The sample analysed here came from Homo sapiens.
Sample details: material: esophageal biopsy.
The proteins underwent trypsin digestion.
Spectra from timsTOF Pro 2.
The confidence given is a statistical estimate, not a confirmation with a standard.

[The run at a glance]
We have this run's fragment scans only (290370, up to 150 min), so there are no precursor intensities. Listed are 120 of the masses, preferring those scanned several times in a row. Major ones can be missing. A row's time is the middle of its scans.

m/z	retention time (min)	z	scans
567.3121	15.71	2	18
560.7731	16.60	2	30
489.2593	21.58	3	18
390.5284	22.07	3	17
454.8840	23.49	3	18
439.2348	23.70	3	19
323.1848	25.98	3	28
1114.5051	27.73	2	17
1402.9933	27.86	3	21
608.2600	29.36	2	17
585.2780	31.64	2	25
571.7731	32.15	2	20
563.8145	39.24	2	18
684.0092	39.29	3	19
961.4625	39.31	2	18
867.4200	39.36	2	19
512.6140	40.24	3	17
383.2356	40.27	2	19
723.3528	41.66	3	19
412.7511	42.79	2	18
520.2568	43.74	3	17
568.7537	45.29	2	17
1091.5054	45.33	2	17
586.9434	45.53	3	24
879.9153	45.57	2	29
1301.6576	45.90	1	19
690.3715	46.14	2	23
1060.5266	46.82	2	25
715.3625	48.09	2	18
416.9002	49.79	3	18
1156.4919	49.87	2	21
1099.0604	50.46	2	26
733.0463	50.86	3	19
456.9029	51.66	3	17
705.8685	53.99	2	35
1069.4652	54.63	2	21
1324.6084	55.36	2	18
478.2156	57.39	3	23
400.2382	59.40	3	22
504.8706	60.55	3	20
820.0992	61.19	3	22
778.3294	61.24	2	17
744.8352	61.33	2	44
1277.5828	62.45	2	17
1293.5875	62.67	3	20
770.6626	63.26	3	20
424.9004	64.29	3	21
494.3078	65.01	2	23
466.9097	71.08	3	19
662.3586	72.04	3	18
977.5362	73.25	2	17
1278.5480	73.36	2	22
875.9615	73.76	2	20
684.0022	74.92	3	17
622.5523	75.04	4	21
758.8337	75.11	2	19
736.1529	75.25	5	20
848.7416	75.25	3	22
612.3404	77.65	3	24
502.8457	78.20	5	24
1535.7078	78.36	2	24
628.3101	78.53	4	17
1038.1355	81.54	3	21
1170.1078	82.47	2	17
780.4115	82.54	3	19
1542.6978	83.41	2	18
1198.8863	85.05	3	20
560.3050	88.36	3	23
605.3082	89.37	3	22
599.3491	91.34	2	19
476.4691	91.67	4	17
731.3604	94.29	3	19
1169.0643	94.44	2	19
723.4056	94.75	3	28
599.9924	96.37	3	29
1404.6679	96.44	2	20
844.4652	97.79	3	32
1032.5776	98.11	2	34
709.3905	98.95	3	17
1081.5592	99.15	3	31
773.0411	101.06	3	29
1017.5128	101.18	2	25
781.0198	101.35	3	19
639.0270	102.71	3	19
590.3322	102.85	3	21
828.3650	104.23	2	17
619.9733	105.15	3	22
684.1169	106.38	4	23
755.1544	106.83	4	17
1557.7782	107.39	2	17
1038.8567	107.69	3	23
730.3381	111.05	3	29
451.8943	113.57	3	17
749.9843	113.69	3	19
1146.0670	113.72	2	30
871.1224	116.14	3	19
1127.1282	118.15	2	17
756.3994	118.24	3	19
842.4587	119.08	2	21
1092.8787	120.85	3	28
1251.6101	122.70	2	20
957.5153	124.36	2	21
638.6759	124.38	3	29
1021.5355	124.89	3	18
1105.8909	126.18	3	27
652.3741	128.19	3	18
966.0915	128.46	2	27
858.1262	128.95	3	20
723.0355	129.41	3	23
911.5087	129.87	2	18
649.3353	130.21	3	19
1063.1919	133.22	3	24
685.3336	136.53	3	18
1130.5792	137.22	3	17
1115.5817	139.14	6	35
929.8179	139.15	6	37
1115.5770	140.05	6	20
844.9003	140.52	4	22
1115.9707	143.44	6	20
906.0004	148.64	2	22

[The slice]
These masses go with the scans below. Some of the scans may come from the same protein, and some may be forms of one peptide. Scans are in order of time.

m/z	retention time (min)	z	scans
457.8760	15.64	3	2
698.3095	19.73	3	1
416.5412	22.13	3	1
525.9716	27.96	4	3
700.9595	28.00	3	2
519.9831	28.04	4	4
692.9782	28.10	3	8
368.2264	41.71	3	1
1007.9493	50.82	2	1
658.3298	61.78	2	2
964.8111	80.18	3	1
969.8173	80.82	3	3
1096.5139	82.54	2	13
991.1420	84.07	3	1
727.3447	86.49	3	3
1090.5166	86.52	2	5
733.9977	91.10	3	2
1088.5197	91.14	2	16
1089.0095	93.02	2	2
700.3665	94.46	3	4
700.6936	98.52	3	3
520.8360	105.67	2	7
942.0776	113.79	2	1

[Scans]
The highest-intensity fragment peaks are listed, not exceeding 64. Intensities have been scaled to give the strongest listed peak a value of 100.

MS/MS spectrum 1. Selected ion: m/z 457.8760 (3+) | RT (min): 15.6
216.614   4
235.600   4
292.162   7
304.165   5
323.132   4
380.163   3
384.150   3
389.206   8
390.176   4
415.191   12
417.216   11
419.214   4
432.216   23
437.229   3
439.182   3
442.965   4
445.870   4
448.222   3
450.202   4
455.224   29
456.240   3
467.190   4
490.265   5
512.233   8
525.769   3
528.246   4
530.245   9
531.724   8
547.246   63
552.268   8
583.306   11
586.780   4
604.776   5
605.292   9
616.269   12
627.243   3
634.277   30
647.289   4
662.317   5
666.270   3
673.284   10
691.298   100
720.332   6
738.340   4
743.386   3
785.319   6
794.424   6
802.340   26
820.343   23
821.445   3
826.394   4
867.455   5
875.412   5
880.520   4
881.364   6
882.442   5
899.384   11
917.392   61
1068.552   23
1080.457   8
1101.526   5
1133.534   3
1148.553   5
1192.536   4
Annotated peaks:
- 216.614: y3 2+
- 292.162: b2
- 304.165: y2
- 415.191: y3-NH3
- 432.216: y3
- 450.202: y8-H2O 2+
- 455.224: b3
- 531.724: y9-H2O 2+
- 547.246: y4
- 604.776: y10 2+
- 616.269: y5-H2O
- 634.277: y5
- 673.284: y6-H2O
- 691.298: y6
- 720.332: b6-H2O
- 738.340: b6
- 802.340: y7-H2O
- 820.343: y7
- 899.384: y8-H2O
- 917.392: y8
- 1080.457: y9
Match: YKYPEGSDQER
Estimated probability: 99%

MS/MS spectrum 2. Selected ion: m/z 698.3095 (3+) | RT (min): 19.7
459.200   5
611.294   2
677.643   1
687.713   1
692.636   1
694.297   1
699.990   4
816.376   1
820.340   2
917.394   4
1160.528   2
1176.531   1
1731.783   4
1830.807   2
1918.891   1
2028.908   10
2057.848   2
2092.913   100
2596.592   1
Annotated peaks: nothing assigned
Match: unassigned

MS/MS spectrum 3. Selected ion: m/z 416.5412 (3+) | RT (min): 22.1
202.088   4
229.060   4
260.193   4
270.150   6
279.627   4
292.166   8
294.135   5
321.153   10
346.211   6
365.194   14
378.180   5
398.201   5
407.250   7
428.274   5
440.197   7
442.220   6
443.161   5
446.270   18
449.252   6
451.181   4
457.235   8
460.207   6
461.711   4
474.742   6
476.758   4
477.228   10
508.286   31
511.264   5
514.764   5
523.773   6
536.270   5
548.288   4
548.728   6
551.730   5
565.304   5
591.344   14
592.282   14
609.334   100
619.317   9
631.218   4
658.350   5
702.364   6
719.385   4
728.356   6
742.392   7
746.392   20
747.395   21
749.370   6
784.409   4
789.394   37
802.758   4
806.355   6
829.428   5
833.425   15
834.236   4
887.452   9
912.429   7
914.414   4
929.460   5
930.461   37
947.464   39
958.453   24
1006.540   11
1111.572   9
Annotated peaks:
- 321.153: y2-NH3
- 378.180: y3-NH3
- 508.286: y4
- 514.764: y9-H2O 2+
- 523.773: y9 2+
- 609.334: y5
- 746.392: y6
- 833.425: y7
- 929.460: y8-H2O
- 947.464: y8
Match: NSVNSHTIGRY
Estimated probability: 99%

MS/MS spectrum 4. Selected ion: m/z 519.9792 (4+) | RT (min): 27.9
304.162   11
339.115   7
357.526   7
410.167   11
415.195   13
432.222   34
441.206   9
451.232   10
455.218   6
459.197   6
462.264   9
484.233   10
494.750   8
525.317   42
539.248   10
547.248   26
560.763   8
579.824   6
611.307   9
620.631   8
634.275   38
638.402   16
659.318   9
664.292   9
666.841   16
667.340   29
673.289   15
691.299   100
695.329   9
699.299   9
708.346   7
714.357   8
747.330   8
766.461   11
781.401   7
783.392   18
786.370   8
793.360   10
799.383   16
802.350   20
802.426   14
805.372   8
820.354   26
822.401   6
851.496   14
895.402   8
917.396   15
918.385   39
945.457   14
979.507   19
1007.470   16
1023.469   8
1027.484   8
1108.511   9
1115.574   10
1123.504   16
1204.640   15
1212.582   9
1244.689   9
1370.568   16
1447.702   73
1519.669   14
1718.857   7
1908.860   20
Relative to scan 1, the neutral mass is about 705.28 Da heavier. Shared peaks include that scan's y2, y3, y4, y5, y6, y7 and y8.
Annotated peaks:
- 304.162: y2
- 415.195: y3-NH3
- 432.222: y3
- 459.197: y8 2+
- 547.248: y4
- 634.275: y5
- 673.289: y6-H2O
- 691.299: y6
- 805.372: b7-CH4SO
- 820.354: y7
- 917.396: y8
Match: M(ox)DVTDKYKYPEGSDQER
Estimated probability: 90%

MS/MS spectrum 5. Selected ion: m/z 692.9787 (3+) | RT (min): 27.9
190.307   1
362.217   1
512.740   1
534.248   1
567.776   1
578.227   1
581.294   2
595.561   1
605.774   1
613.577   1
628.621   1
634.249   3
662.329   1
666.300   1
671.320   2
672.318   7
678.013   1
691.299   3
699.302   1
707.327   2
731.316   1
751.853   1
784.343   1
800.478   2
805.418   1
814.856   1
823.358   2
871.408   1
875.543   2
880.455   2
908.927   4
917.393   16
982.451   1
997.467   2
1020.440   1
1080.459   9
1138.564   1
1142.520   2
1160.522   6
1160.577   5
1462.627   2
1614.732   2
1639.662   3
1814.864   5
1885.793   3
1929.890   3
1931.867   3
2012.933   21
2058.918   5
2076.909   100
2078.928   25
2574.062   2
Against scan 1, the neutral mass is about 705.31 Da heavier. Shared peaks include scan 1's y6, y8 and y9. Shifted by that mass: that scan's b2 to 997.467 (b8 here), b3 to 1160.522 (b9 here).
Annotated peaks:
- 691.299: y6
- 814.856: b14-NH3 2+
- 823.358: b14 2+
- 917.393: y8
- 997.467: b8
- 1080.459: y9
- 1142.520: b9-H2O
- 1160.522: b9
- 1614.732: y13
- 1814.864: y15
- 1885.793: b16-NH3
- 1929.890: y16
- 2076.909: prec
Match: M(ox)DVTDKYKYPEGSDQER
Estimated probability: 90%

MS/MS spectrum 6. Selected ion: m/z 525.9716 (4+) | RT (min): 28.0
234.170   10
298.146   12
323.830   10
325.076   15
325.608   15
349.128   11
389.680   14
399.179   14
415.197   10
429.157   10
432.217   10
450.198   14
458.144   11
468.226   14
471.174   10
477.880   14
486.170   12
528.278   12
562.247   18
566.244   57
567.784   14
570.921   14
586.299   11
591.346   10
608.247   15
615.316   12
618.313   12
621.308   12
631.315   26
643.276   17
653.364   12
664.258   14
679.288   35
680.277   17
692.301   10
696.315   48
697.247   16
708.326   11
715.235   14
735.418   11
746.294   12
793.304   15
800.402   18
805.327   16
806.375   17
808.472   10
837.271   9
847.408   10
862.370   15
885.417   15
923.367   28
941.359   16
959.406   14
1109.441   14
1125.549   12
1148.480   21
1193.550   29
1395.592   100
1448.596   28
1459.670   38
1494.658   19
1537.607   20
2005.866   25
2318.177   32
Annotated peaks: nothing assigned
Match: no reliable match

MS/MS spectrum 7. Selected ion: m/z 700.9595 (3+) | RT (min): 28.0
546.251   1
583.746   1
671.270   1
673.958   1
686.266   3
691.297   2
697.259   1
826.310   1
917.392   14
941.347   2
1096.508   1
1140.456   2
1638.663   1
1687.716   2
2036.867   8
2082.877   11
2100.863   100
Annotated peaks:
- 583.746: b9-H2O 2+
- 691.297: y6
- 917.392: y8
- 2100.863: prec
Match: M(ox)DVTDKYKYPEGSDQER plus an aluminium ion in place of three protons (+23.958 Da), site not determined
Estimated probability: 40%

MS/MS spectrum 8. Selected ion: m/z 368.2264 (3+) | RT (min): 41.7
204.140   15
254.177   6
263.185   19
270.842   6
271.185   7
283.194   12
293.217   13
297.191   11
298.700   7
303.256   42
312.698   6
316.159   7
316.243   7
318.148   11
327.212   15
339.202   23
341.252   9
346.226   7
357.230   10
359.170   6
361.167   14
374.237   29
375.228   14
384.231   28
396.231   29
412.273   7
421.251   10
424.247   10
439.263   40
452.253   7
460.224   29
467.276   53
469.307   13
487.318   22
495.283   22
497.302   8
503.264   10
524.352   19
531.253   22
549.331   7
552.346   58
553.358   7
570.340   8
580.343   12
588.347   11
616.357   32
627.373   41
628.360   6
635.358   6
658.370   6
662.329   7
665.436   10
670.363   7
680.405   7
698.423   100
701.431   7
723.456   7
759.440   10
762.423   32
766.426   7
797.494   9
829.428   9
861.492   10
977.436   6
Annotated peaks:
- 341.252: b3
- 374.237: y4
- 469.307: b5
- 487.318: y5
- 495.283: y10 2+
- 552.346: b6-CH4SO
- 588.347: a6
- 616.357: b6
- 627.373: y7-CH4SO
- 762.423: y8
- 861.492: y9
Match: LKVAGM(ox)LAVGK
Estimated probability: 90%

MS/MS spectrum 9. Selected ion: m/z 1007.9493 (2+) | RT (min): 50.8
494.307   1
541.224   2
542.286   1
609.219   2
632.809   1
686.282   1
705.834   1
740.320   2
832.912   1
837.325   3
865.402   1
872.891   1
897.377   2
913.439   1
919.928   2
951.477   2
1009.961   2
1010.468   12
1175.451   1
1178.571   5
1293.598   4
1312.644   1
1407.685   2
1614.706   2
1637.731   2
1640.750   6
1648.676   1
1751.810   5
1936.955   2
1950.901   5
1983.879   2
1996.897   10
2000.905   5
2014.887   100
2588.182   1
Annotated peaks:
- 494.307: y4
- 609.219: b6
- 837.325: b8
- 1178.571: y10
- 1293.598: y11
- 1640.750: y14
- 2014.887: prec
Match: DSATM(ox)SLDPEEEAEHPIK
Estimated probability: 90%

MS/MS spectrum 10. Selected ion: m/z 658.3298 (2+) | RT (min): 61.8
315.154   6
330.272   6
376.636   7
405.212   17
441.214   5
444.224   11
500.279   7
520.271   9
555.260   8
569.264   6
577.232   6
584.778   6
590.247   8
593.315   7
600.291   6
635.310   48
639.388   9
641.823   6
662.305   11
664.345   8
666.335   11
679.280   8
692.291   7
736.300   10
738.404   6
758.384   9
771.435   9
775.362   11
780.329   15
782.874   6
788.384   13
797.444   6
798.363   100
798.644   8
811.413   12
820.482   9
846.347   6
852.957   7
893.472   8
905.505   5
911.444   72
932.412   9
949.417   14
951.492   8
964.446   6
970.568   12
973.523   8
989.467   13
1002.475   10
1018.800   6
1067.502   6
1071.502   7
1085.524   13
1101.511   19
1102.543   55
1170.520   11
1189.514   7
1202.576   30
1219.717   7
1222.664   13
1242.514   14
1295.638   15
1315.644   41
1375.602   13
Annotated peaks:
- 405.212: b3
- 500.279: b4-H2O
- 520.271: y5
- 635.310: y6
- 798.363: y7
- 911.444: y8
- 1101.511: y9
- 1202.576: y10
- 1315.644: prec
Match: ITW(kyn)LYDNTTGK
Estimated probability: 90%

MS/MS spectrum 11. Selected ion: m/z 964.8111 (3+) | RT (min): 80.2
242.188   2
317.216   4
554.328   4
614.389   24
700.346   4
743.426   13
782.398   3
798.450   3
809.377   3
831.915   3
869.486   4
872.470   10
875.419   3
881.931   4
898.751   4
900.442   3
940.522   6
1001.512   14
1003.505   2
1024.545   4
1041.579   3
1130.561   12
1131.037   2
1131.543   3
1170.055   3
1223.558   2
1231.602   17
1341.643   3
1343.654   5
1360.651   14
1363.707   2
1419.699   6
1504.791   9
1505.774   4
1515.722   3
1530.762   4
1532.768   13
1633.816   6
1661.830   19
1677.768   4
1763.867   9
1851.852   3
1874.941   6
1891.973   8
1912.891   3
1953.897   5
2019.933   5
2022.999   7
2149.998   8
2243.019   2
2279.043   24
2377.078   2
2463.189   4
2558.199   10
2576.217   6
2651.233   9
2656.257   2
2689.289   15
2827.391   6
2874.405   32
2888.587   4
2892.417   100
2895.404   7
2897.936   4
Annotated peaks:
- 242.188: b2
- 317.216: y3
- 554.328: b5
- 614.389: y6
- 743.426: y7
- 798.450: b7
- 869.486: b8
- 872.470: y8
- 881.931: b17 2+
- 940.522: b9
- 1001.512: y9
- 1024.545: b10-NH3
- 1041.579: b10
- 1130.561: y10
- 1131.037: b21-H2O 2+
- 1131.543: b21-H2O 2+ iso1
- 1170.055: y22 2+
- 1223.558: b23-NH3 2+
- 1231.602: y11
- 1360.651: y12
- 1419.699: b14
- 1504.791: a15
- 1515.722: b15-NH3
- 1530.762: y14
- 1532.768: b15
- 1633.816: a16
- 1661.830: b16
- 1677.768: y15
- 1851.852: y17
- 2149.998: b20
- 2279.043: b21
- 2558.199: b24-H2O
- 2576.217: b24
- 2651.233: y25
- 2689.289: b25
- 2892.417: prec
Match: LKPNTPFAATSSM(ox)GLETEEQ(deam)EPSIIGK
Estimated probability: 99%

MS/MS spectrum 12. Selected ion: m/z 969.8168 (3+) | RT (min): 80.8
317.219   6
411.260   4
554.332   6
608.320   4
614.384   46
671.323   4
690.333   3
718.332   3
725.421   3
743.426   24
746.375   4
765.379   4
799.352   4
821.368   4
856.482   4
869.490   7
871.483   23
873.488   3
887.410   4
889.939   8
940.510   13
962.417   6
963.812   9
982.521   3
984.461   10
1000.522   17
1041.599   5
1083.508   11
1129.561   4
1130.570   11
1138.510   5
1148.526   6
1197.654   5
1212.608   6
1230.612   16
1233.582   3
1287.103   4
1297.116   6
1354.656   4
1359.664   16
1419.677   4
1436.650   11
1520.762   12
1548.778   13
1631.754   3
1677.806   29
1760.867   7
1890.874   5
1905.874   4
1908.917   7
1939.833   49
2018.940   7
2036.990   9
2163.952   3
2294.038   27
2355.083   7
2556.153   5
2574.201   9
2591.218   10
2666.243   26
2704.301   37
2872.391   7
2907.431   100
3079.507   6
Against scan 11, the neutral mass is about 15.02 Da heavier. The peaks in common include that scan's b5, b8, b9, y3, y6 and y7. Moved by the same mass: scan 11's b21 to 2294.038, b24 to 2591.218, b25 to 2704.301, y25 to 2666.243.
Annotated peaks:
- 317.219: y3
- 411.260: int(PSII)
- 554.332: b5
- 608.320: b12 2+
- 614.384: y6
- 671.323: y12-H2O 2+
- 725.421: y7-H2O
- 743.426: y7
- 765.379: y14 2+
- 869.490: b8
- 871.483: y8
- 889.939: b17 2+
- 940.510: b9
- 963.812: prec-H2O 3+
- 982.521: y9-H2O
- 984.461: y18 2+
- 1000.522: y9
- 1129.561: y10
- 1138.510: b21-H2O 2+
- 1212.608: y11-H2O
- 1230.612: y11
- 1287.103: b24-H2O 2+
- 1359.664: y12
- 1548.778: b15
- 1677.806: b16
- 1760.867: b17-H2O
- 1890.874: b18-NH3
- 2018.940: b19-H2O
- 2294.038: b21
- 2574.201: b24-NH3
- 2591.218: b24
- 2666.243: y25
- 2704.301: b25
- 2907.431: prec
Match: LKPNTPFAATSSM(diox)GLETEEQEPSIIGK
Estimated probability: 90%

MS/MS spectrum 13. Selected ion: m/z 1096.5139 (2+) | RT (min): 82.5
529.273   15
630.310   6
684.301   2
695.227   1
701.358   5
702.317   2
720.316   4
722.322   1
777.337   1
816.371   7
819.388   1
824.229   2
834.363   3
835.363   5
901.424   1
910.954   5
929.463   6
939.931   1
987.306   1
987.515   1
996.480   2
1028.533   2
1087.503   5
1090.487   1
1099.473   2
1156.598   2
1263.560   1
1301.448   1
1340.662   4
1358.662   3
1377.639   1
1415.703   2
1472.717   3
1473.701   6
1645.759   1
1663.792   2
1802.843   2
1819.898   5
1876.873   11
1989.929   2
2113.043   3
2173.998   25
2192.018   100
Annotated peaks:
- 529.273: y4
- 630.310: y5
- 701.358: y6
- 702.317: b7-H2O
- 720.316: b7
- 777.337: b8
- 816.371: y7
- 834.363: b9
- 901.424: y16-H2O 2+
- 929.463: y8
- 1028.533: y9
- 1087.503: prec-H2O 2+
- 1156.598: y10
- 1263.560: b12
- 1340.662: y11-H2O
- 1358.662: y11
- 1415.703: y12
- 1472.717: y13
- 1645.759: b16-H2O
- 1663.792: b16
- 1802.843: y16-NH3
- 1876.873: y17
- 1989.929: y18
- 2192.018: prec
Match: SDLGPSYGGW(ox)QVLDATPQER
Estimated probability: 90%

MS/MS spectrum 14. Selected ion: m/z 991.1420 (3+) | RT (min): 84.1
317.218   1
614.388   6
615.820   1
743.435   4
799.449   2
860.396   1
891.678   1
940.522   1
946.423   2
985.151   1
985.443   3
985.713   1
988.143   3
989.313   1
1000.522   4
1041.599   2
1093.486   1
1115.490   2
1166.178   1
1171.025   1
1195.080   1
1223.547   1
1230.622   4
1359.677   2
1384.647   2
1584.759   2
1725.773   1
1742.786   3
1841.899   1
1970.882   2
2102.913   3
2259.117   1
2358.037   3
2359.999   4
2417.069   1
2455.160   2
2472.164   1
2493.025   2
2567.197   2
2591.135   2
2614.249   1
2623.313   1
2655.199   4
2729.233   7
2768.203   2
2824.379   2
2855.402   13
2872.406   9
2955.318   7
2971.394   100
Annotated peaks:
- 317.218: y3
- 614.388: y6
- 615.820: y11 2+
- 743.435: y7
- 940.522: b9
- 985.151: prec-H2O 3+
- 1000.522: y9
- 1230.622: y11
- 1359.677: y12
- 1384.647: b25 2+
- 2102.913: y19
- 2358.037: b21
- 2655.199: b24
- 2971.394: prec
Match: LKPNTPFAATSS(ph)M(ox)GLETEEQEPSIIGK
Estimated probability: 35%
Close rivals: LKPNTPFAATS(ph)SM(ox)GLETEEQEPSIIGK, probability 35%; LKPNTPFAAT(ph)SSM(ox)GLETEEQEPSIIGK, probability 15%; LKPNT(ph)PFAATSSM(ox)GLETEEQEPSIIGK, probability 5%
The fragments leave the site open.

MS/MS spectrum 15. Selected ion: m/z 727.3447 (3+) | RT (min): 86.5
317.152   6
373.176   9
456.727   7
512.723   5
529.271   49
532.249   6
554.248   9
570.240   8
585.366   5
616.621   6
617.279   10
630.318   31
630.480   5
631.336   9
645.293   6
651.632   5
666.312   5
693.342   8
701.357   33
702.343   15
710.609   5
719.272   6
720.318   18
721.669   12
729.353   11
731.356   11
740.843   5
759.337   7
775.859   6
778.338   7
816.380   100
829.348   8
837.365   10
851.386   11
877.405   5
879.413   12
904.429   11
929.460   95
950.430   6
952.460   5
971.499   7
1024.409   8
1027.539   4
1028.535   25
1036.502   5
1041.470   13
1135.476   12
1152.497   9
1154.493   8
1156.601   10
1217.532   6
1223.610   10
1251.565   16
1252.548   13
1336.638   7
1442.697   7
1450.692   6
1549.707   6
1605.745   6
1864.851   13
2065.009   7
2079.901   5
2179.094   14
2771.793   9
Against scan 13, this peptide measures about 12.00 Da lighter. Shared peaks include that scan's b7, y4, y5, y6, y7, y8, y9 and y10. Shifted by that mass: that scan's b12 to 1251.565, y17 to 1864.851.
Annotated peaks:
- 373.176: b4
- 456.727: y8-NH3 2+
- 529.271: y4
- 630.318: y5
- 693.342: y12-H2O 2+
- 701.357: y6
- 702.343: y12 2+
- 720.318: b7
- 721.669: prec-NH3 3+
- 759.337: b8-H2O
- 816.380: y7
- 904.429: y16 2+
- 929.460: y8
- 1028.535: y9
- 1135.476: b11-NH3
- 1152.497: b11
- 1156.601: y10
- 1251.565: b12
- 1442.697: y13-H2O
- 1605.745: y14-H2O
- 1864.851: y17
Match: SDLGPSYGGW(kyn)QVLDATPQER
Estimated probability: 85%

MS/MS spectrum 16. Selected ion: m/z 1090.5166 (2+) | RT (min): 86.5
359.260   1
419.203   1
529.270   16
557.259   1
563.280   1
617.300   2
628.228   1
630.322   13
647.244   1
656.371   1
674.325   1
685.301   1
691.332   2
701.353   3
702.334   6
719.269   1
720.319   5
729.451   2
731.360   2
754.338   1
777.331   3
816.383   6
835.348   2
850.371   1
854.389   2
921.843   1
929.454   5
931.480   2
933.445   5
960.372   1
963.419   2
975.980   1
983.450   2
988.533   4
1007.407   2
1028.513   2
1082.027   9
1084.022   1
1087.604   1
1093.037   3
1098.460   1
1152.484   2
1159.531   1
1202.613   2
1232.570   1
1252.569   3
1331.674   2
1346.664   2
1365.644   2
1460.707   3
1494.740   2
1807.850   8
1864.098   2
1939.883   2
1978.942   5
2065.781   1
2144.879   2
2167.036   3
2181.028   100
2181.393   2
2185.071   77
The same neutral mass as scan 15, in a different charge state and at about the same time. Shared peaks include scan 15's b7, b11, y4, y5, y6, y7 and y8.
Annotated peaks:
- 529.270: y4
- 557.259: b6
- 630.322: y5
- 701.353: y6
- 720.319: b7
- 777.331: b8
- 816.383: y7
- 929.454: y8
- 1152.484: b11
- 1346.664: y11
- 1460.707: y13
- 1807.850: y16
Match: SDLGPSYGGW(kyn)QVLDATPQER
Estimated probability: 90%

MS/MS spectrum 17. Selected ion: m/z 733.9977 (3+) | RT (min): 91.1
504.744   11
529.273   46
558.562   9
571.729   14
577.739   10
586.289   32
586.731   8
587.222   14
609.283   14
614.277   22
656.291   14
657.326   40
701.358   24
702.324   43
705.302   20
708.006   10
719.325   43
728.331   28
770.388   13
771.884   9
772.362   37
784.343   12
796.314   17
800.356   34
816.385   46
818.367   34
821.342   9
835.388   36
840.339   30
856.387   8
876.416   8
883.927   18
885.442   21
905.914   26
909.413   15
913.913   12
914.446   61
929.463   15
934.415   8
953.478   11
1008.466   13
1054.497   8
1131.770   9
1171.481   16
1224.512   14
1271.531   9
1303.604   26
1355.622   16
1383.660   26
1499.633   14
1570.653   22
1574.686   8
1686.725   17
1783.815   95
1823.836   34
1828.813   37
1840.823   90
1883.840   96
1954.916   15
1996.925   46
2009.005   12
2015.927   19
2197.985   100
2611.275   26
Annotated peaks: nothing assigned
Match: no reliable match

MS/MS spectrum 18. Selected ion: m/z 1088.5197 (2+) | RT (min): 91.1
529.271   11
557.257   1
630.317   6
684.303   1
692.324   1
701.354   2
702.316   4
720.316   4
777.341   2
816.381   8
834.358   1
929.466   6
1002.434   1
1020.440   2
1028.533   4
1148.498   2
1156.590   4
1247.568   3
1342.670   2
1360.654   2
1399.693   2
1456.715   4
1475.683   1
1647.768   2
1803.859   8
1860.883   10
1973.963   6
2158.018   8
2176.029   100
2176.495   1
Compared with scan 15, the neutral mass is about 3.99 Da lighter. The peaks in common include scan 15's b7, y4, y5, y6, y7, y8, y9 and y10. Moved by the same mass: that scan's b11 to 1148.498, b12 to 1247.568, y17 to 1860.883.
Annotated peaks:
- 529.271: y4
- 557.257: b6
- 630.317: y5
- 692.324: a7
- 701.354: y6
- 720.316: b7
- 777.341: b8
- 816.381: y7
- 834.358: b9
- 929.466: y8
- 1002.434: b10-H2O
- 1020.440: b10
- 1028.533: y9
- 1148.498: b11
- 1156.590: y10
- 1247.568: b12
- 1342.670: y11
- 1360.654: b13
- 1399.693: y12
- 1456.715: y13
- 1475.683: b14
- 1647.768: b16
- 1803.859: y16
- 1860.883: y17
- 1973.963: y18
- 2176.029: prec
Match: SDLGPSYGGWQVLDATPQER
Estimated probability: 99%

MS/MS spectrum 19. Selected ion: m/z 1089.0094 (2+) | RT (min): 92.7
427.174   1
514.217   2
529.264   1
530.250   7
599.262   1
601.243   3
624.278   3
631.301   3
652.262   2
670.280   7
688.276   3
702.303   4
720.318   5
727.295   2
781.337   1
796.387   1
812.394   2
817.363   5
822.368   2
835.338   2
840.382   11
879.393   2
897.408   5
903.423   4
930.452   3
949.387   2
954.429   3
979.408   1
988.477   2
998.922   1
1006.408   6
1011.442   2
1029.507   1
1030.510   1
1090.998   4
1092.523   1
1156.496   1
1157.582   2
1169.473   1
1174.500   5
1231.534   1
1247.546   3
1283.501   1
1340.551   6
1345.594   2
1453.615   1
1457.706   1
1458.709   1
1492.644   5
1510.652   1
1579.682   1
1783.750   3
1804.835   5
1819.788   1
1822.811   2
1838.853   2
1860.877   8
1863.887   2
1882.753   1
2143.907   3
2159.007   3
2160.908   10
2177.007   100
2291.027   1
Relative to scan 18, this peptide measures about 0.98 Da heavier. The peaks in common include scan 18's b7 and b12. Shifted by that mass: scan 18's y4 to 530.250, y5 to 631.301, y7 to 817.363, y8 to 930.452, y9 to 1029.507.
Annotated peaks:
- 530.250: y4
- 631.301: y5
- 702.303: b7-H2O
- 720.318: b7
- 817.363: y7
- 930.452: y8
- 1029.507: y9
- 1030.510: y9 iso1
- 1157.582: y10
- 1247.546: b12
- 1457.706: y13
- 1458.709: y13 iso1
- 1804.835: y16
- 2177.007: prec
Match: SDLGPSYGGWQVLDATPQ(deam)ER
Estimated probability: 85%

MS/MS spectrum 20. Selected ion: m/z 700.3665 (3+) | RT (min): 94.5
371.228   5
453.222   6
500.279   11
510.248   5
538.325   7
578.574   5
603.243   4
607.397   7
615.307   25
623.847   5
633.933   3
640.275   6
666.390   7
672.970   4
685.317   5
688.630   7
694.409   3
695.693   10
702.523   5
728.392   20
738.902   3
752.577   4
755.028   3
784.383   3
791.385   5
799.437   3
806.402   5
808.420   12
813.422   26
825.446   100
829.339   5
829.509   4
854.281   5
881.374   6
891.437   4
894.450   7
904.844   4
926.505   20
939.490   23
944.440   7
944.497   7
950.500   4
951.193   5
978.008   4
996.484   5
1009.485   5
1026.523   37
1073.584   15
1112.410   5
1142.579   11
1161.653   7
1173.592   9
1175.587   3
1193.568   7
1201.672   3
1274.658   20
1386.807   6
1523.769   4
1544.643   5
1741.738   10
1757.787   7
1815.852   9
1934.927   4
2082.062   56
Annotated peaks:
- 500.279: y4
- 538.325: b5
- 615.307: y5
- 666.390: b6
- 728.392: y6
- 808.420: y7-NH3
- 813.422: b7
- 825.446: y7
- 926.505: b8
- 939.490: y8
- 1009.485: y9-NH3
- 1026.523: y9
- 1073.584: b9
- 1173.592: y10
- 1274.658: b11
Match: KPVNVQM(ox)LFSNPLDEPVR
Estimated probability: 99%

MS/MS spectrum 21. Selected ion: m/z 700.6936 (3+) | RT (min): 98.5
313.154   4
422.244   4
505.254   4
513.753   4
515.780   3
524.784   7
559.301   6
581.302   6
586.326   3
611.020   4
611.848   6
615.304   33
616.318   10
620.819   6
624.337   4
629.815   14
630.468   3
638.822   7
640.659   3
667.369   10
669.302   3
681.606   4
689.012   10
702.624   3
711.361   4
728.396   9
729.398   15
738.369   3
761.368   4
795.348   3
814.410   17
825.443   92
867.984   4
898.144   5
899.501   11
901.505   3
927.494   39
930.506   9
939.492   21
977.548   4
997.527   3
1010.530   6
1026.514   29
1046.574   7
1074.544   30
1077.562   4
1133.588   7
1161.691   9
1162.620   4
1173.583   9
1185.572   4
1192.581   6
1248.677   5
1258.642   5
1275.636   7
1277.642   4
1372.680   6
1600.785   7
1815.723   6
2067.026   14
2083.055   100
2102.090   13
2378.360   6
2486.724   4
Against scan 20, this peptide measures about 0.98 Da heavier. Shared peaks include scan 20's y5, y6, y7, y8, y9 and y10. Shifted by that mass: scan 20's b6 to 667.369, b7 to 814.410, b8 to 927.494, b9 to 1074.544, b11 to 1275.636.
Annotated peaks:
- 422.244: b4-H2O
- 505.254: y9-NH3 2+
- 513.753: y9 2+
- 581.302: b10 2+
- 615.304: y5
- 629.815: b11-NH3 2+
- 667.369: b6
- 711.361: y6-NH3
- 728.396: y6
- 814.410: b7
- 825.443: y7
- 899.501: a8
- 927.494: b8
- 939.492: y8
- 1026.514: y9
- 1074.544: b9
- 1173.583: y10
- 1275.636: b11
- 1372.680: b12
- 1600.785: b14
Match: KPVN(deam)VQM(ox)LFSNPLDEPVR
Estimated probability: 55%
Close rivals: KPVNVQ(deam)M(ox)LFSNPLDEPVR, probability 40%
The fragments leave the site open.

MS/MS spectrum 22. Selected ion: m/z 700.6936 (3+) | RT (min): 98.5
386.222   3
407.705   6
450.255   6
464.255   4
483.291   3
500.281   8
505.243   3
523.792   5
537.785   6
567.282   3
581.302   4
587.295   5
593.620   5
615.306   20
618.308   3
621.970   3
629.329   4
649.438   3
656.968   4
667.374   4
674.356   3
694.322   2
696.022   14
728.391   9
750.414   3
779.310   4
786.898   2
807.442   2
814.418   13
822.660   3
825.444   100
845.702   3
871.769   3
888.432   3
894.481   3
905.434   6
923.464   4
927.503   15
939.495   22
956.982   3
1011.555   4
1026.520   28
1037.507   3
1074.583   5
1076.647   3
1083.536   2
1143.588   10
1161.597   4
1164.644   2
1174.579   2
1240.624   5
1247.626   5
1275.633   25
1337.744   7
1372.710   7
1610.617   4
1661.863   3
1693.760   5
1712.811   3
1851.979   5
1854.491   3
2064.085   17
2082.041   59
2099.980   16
Relative to scan 20, this peptide measures about 0.98 Da heavier. Shared peaks include scan 20's y4, y5, y6, y7, y8 and y9. Shifted by that mass: that scan's b6 to 667.374, b7 to 814.418, b8 to 927.503, b9 to 1074.583, b11 to 1275.633.
Annotated peaks:
- 407.705: b7 2+
- 464.255: b8 2+
- 500.281: y4
- 505.243: y9-NH3 2+
- 537.785: b9 2+
- 581.302: b10 2+
- 587.295: y10 2+
- 615.306: y5
- 629.329: b11-H2O 2+
- 667.374: b6
- 728.391: y6
- 750.414: b7-CH4SO
- 807.442: y7-H2O
- 814.418: b7
- 825.444: y7
- 888.432: y15 2+
- 905.434: b16-NH3 2+
- 927.503: b8
- 939.495: y8
- 1026.520: y9
- 1074.583: b9
- 1143.588: b10-H2O
- 1161.597: b10
- 1275.633: b11
- 1372.710: b12
- 1712.811: b15-NH3
Match: KPVN(deam)VQM(ox)LFSNPLDEPVR
Estimated probability: 75%
Close rivals: KPVNVQ(deam)M(ox)LFSNPLDEPVR, probability 20%
The fragments leave the site open.

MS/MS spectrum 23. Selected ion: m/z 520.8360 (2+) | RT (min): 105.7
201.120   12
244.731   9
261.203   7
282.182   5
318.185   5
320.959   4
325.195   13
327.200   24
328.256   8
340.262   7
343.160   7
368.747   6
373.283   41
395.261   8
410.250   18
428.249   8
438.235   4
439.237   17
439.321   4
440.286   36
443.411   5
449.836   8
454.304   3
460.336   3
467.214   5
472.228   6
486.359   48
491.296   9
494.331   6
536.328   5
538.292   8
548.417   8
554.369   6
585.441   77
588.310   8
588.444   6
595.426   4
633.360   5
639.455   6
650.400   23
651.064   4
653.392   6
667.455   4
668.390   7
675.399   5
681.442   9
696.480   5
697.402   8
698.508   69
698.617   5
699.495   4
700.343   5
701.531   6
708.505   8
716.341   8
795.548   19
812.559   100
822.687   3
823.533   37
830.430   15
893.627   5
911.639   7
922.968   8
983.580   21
Annotated peaks:
- 201.120: a2
- 327.200: int(VNL)
- 343.160: b3
- 373.283: y3
- 438.235: b4-H2O
- 440.286: int(NLVL)
- 486.359: y4
- 538.292: b5-NH3
- 585.441: y5
- 650.400: b6-H2O
- 668.390: b6
- 698.508: y6
- 795.548: y7-NH3
- 812.559: y7
- 911.639: y8
Match: EVNLVLLLK
Estimated probability: 99%

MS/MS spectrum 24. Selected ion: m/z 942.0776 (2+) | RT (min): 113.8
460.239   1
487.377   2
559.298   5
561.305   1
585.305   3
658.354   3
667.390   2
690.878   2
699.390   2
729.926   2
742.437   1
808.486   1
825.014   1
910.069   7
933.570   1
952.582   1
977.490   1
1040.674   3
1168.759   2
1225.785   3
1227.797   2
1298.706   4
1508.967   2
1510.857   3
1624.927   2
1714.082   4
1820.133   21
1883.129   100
Annotated peaks:
- 658.354: b7
- 690.878: b14-NH3 2+
- 699.390: b14 2+
- 910.069: prec-CH4SO 2+
- 1040.674: y9
- 1168.759: y10
- 1225.785: y11
- 1298.706: b13
- 1508.967: y14
- 1510.857: b15
- 1883.129: prec
Match: VAGM(ox)LAVGKEVNLVLLLK
Estimated probability: 90%

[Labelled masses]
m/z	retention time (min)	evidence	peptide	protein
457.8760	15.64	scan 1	YKYPEGSDQER	TGM3
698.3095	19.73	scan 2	unassigned	-
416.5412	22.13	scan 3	NSVNSHTIGRY	TGM3
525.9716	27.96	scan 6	unassigned	-
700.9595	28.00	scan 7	M(ox)DVTDKYKYPEGSDQER and an aluminium ion in place of three protons (+23.958 Da), position not fixed by the fragments (only a guess)	TGM3, if the peptide is right
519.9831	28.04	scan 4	M(ox)DVTDKYKYPEGSDQER	TGM3
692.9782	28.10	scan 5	M(ox)DVTDKYKYPEGSDQER	TGM3
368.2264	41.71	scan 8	LKVAGM(ox)LAVGK	TGM3
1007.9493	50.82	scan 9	DSATM(ox)SLDPEEEAEHPIK	TGM3
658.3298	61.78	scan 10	ITW(kyn)LYDNTTGK	TGM3
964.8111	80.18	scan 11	LKPNTPFAATSSM(ox)GLETEEQ(deam)EPSIIGK	TGM3
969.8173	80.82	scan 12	LKPNTPFAATSSM(diox)GLETEEQEPSIIGK	TGM3
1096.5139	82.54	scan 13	SDLGPSYGGW(ox)QVLDATPQER	TGM3
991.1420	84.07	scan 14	LKPNTPFAATSS(ph)M(ox)GLETEEQEPSIIGK (site uncertain)	TGM3
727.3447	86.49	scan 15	SDLGPSYGGW(kyn)QVLDATPQER	TGM3
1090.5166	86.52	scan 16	SDLGPSYGGW(kyn)QVLDATPQER	TGM3
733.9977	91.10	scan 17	unassigned	-
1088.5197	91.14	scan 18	SDLGPSYGGWQVLDATPQER	TGM3
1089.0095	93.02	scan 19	SDLGPSYGGWQVLDATPQ(deam)ER	TGM3
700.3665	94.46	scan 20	KPVNVQM(ox)LFSNPLDEPVR	TGM3
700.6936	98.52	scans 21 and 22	KPVN(deam)VQM(ox)LFSNPLDEPVR (site uncertain)	TGM3
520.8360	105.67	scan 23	EVNLVLLLK	TGM3
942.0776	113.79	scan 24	VAGM(ox)LAVGKEVNLVLLLK	TGM3

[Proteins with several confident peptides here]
- Scans 1, 3, 4, 5, 8, 9, 10, 11, 12, 13, 14, 15, 16, 18, 19, 20, 21, 22, 23 and 24: 11 peptides of Protein-glutamine gamma-glutamyltransferase E (TGM3, Q08188). These scans cover residues 341-360, 398-408, 412-422, 434-450, 460-506, 537-554 and 609-626 of its 693 residues. Scan 7 may belong here too.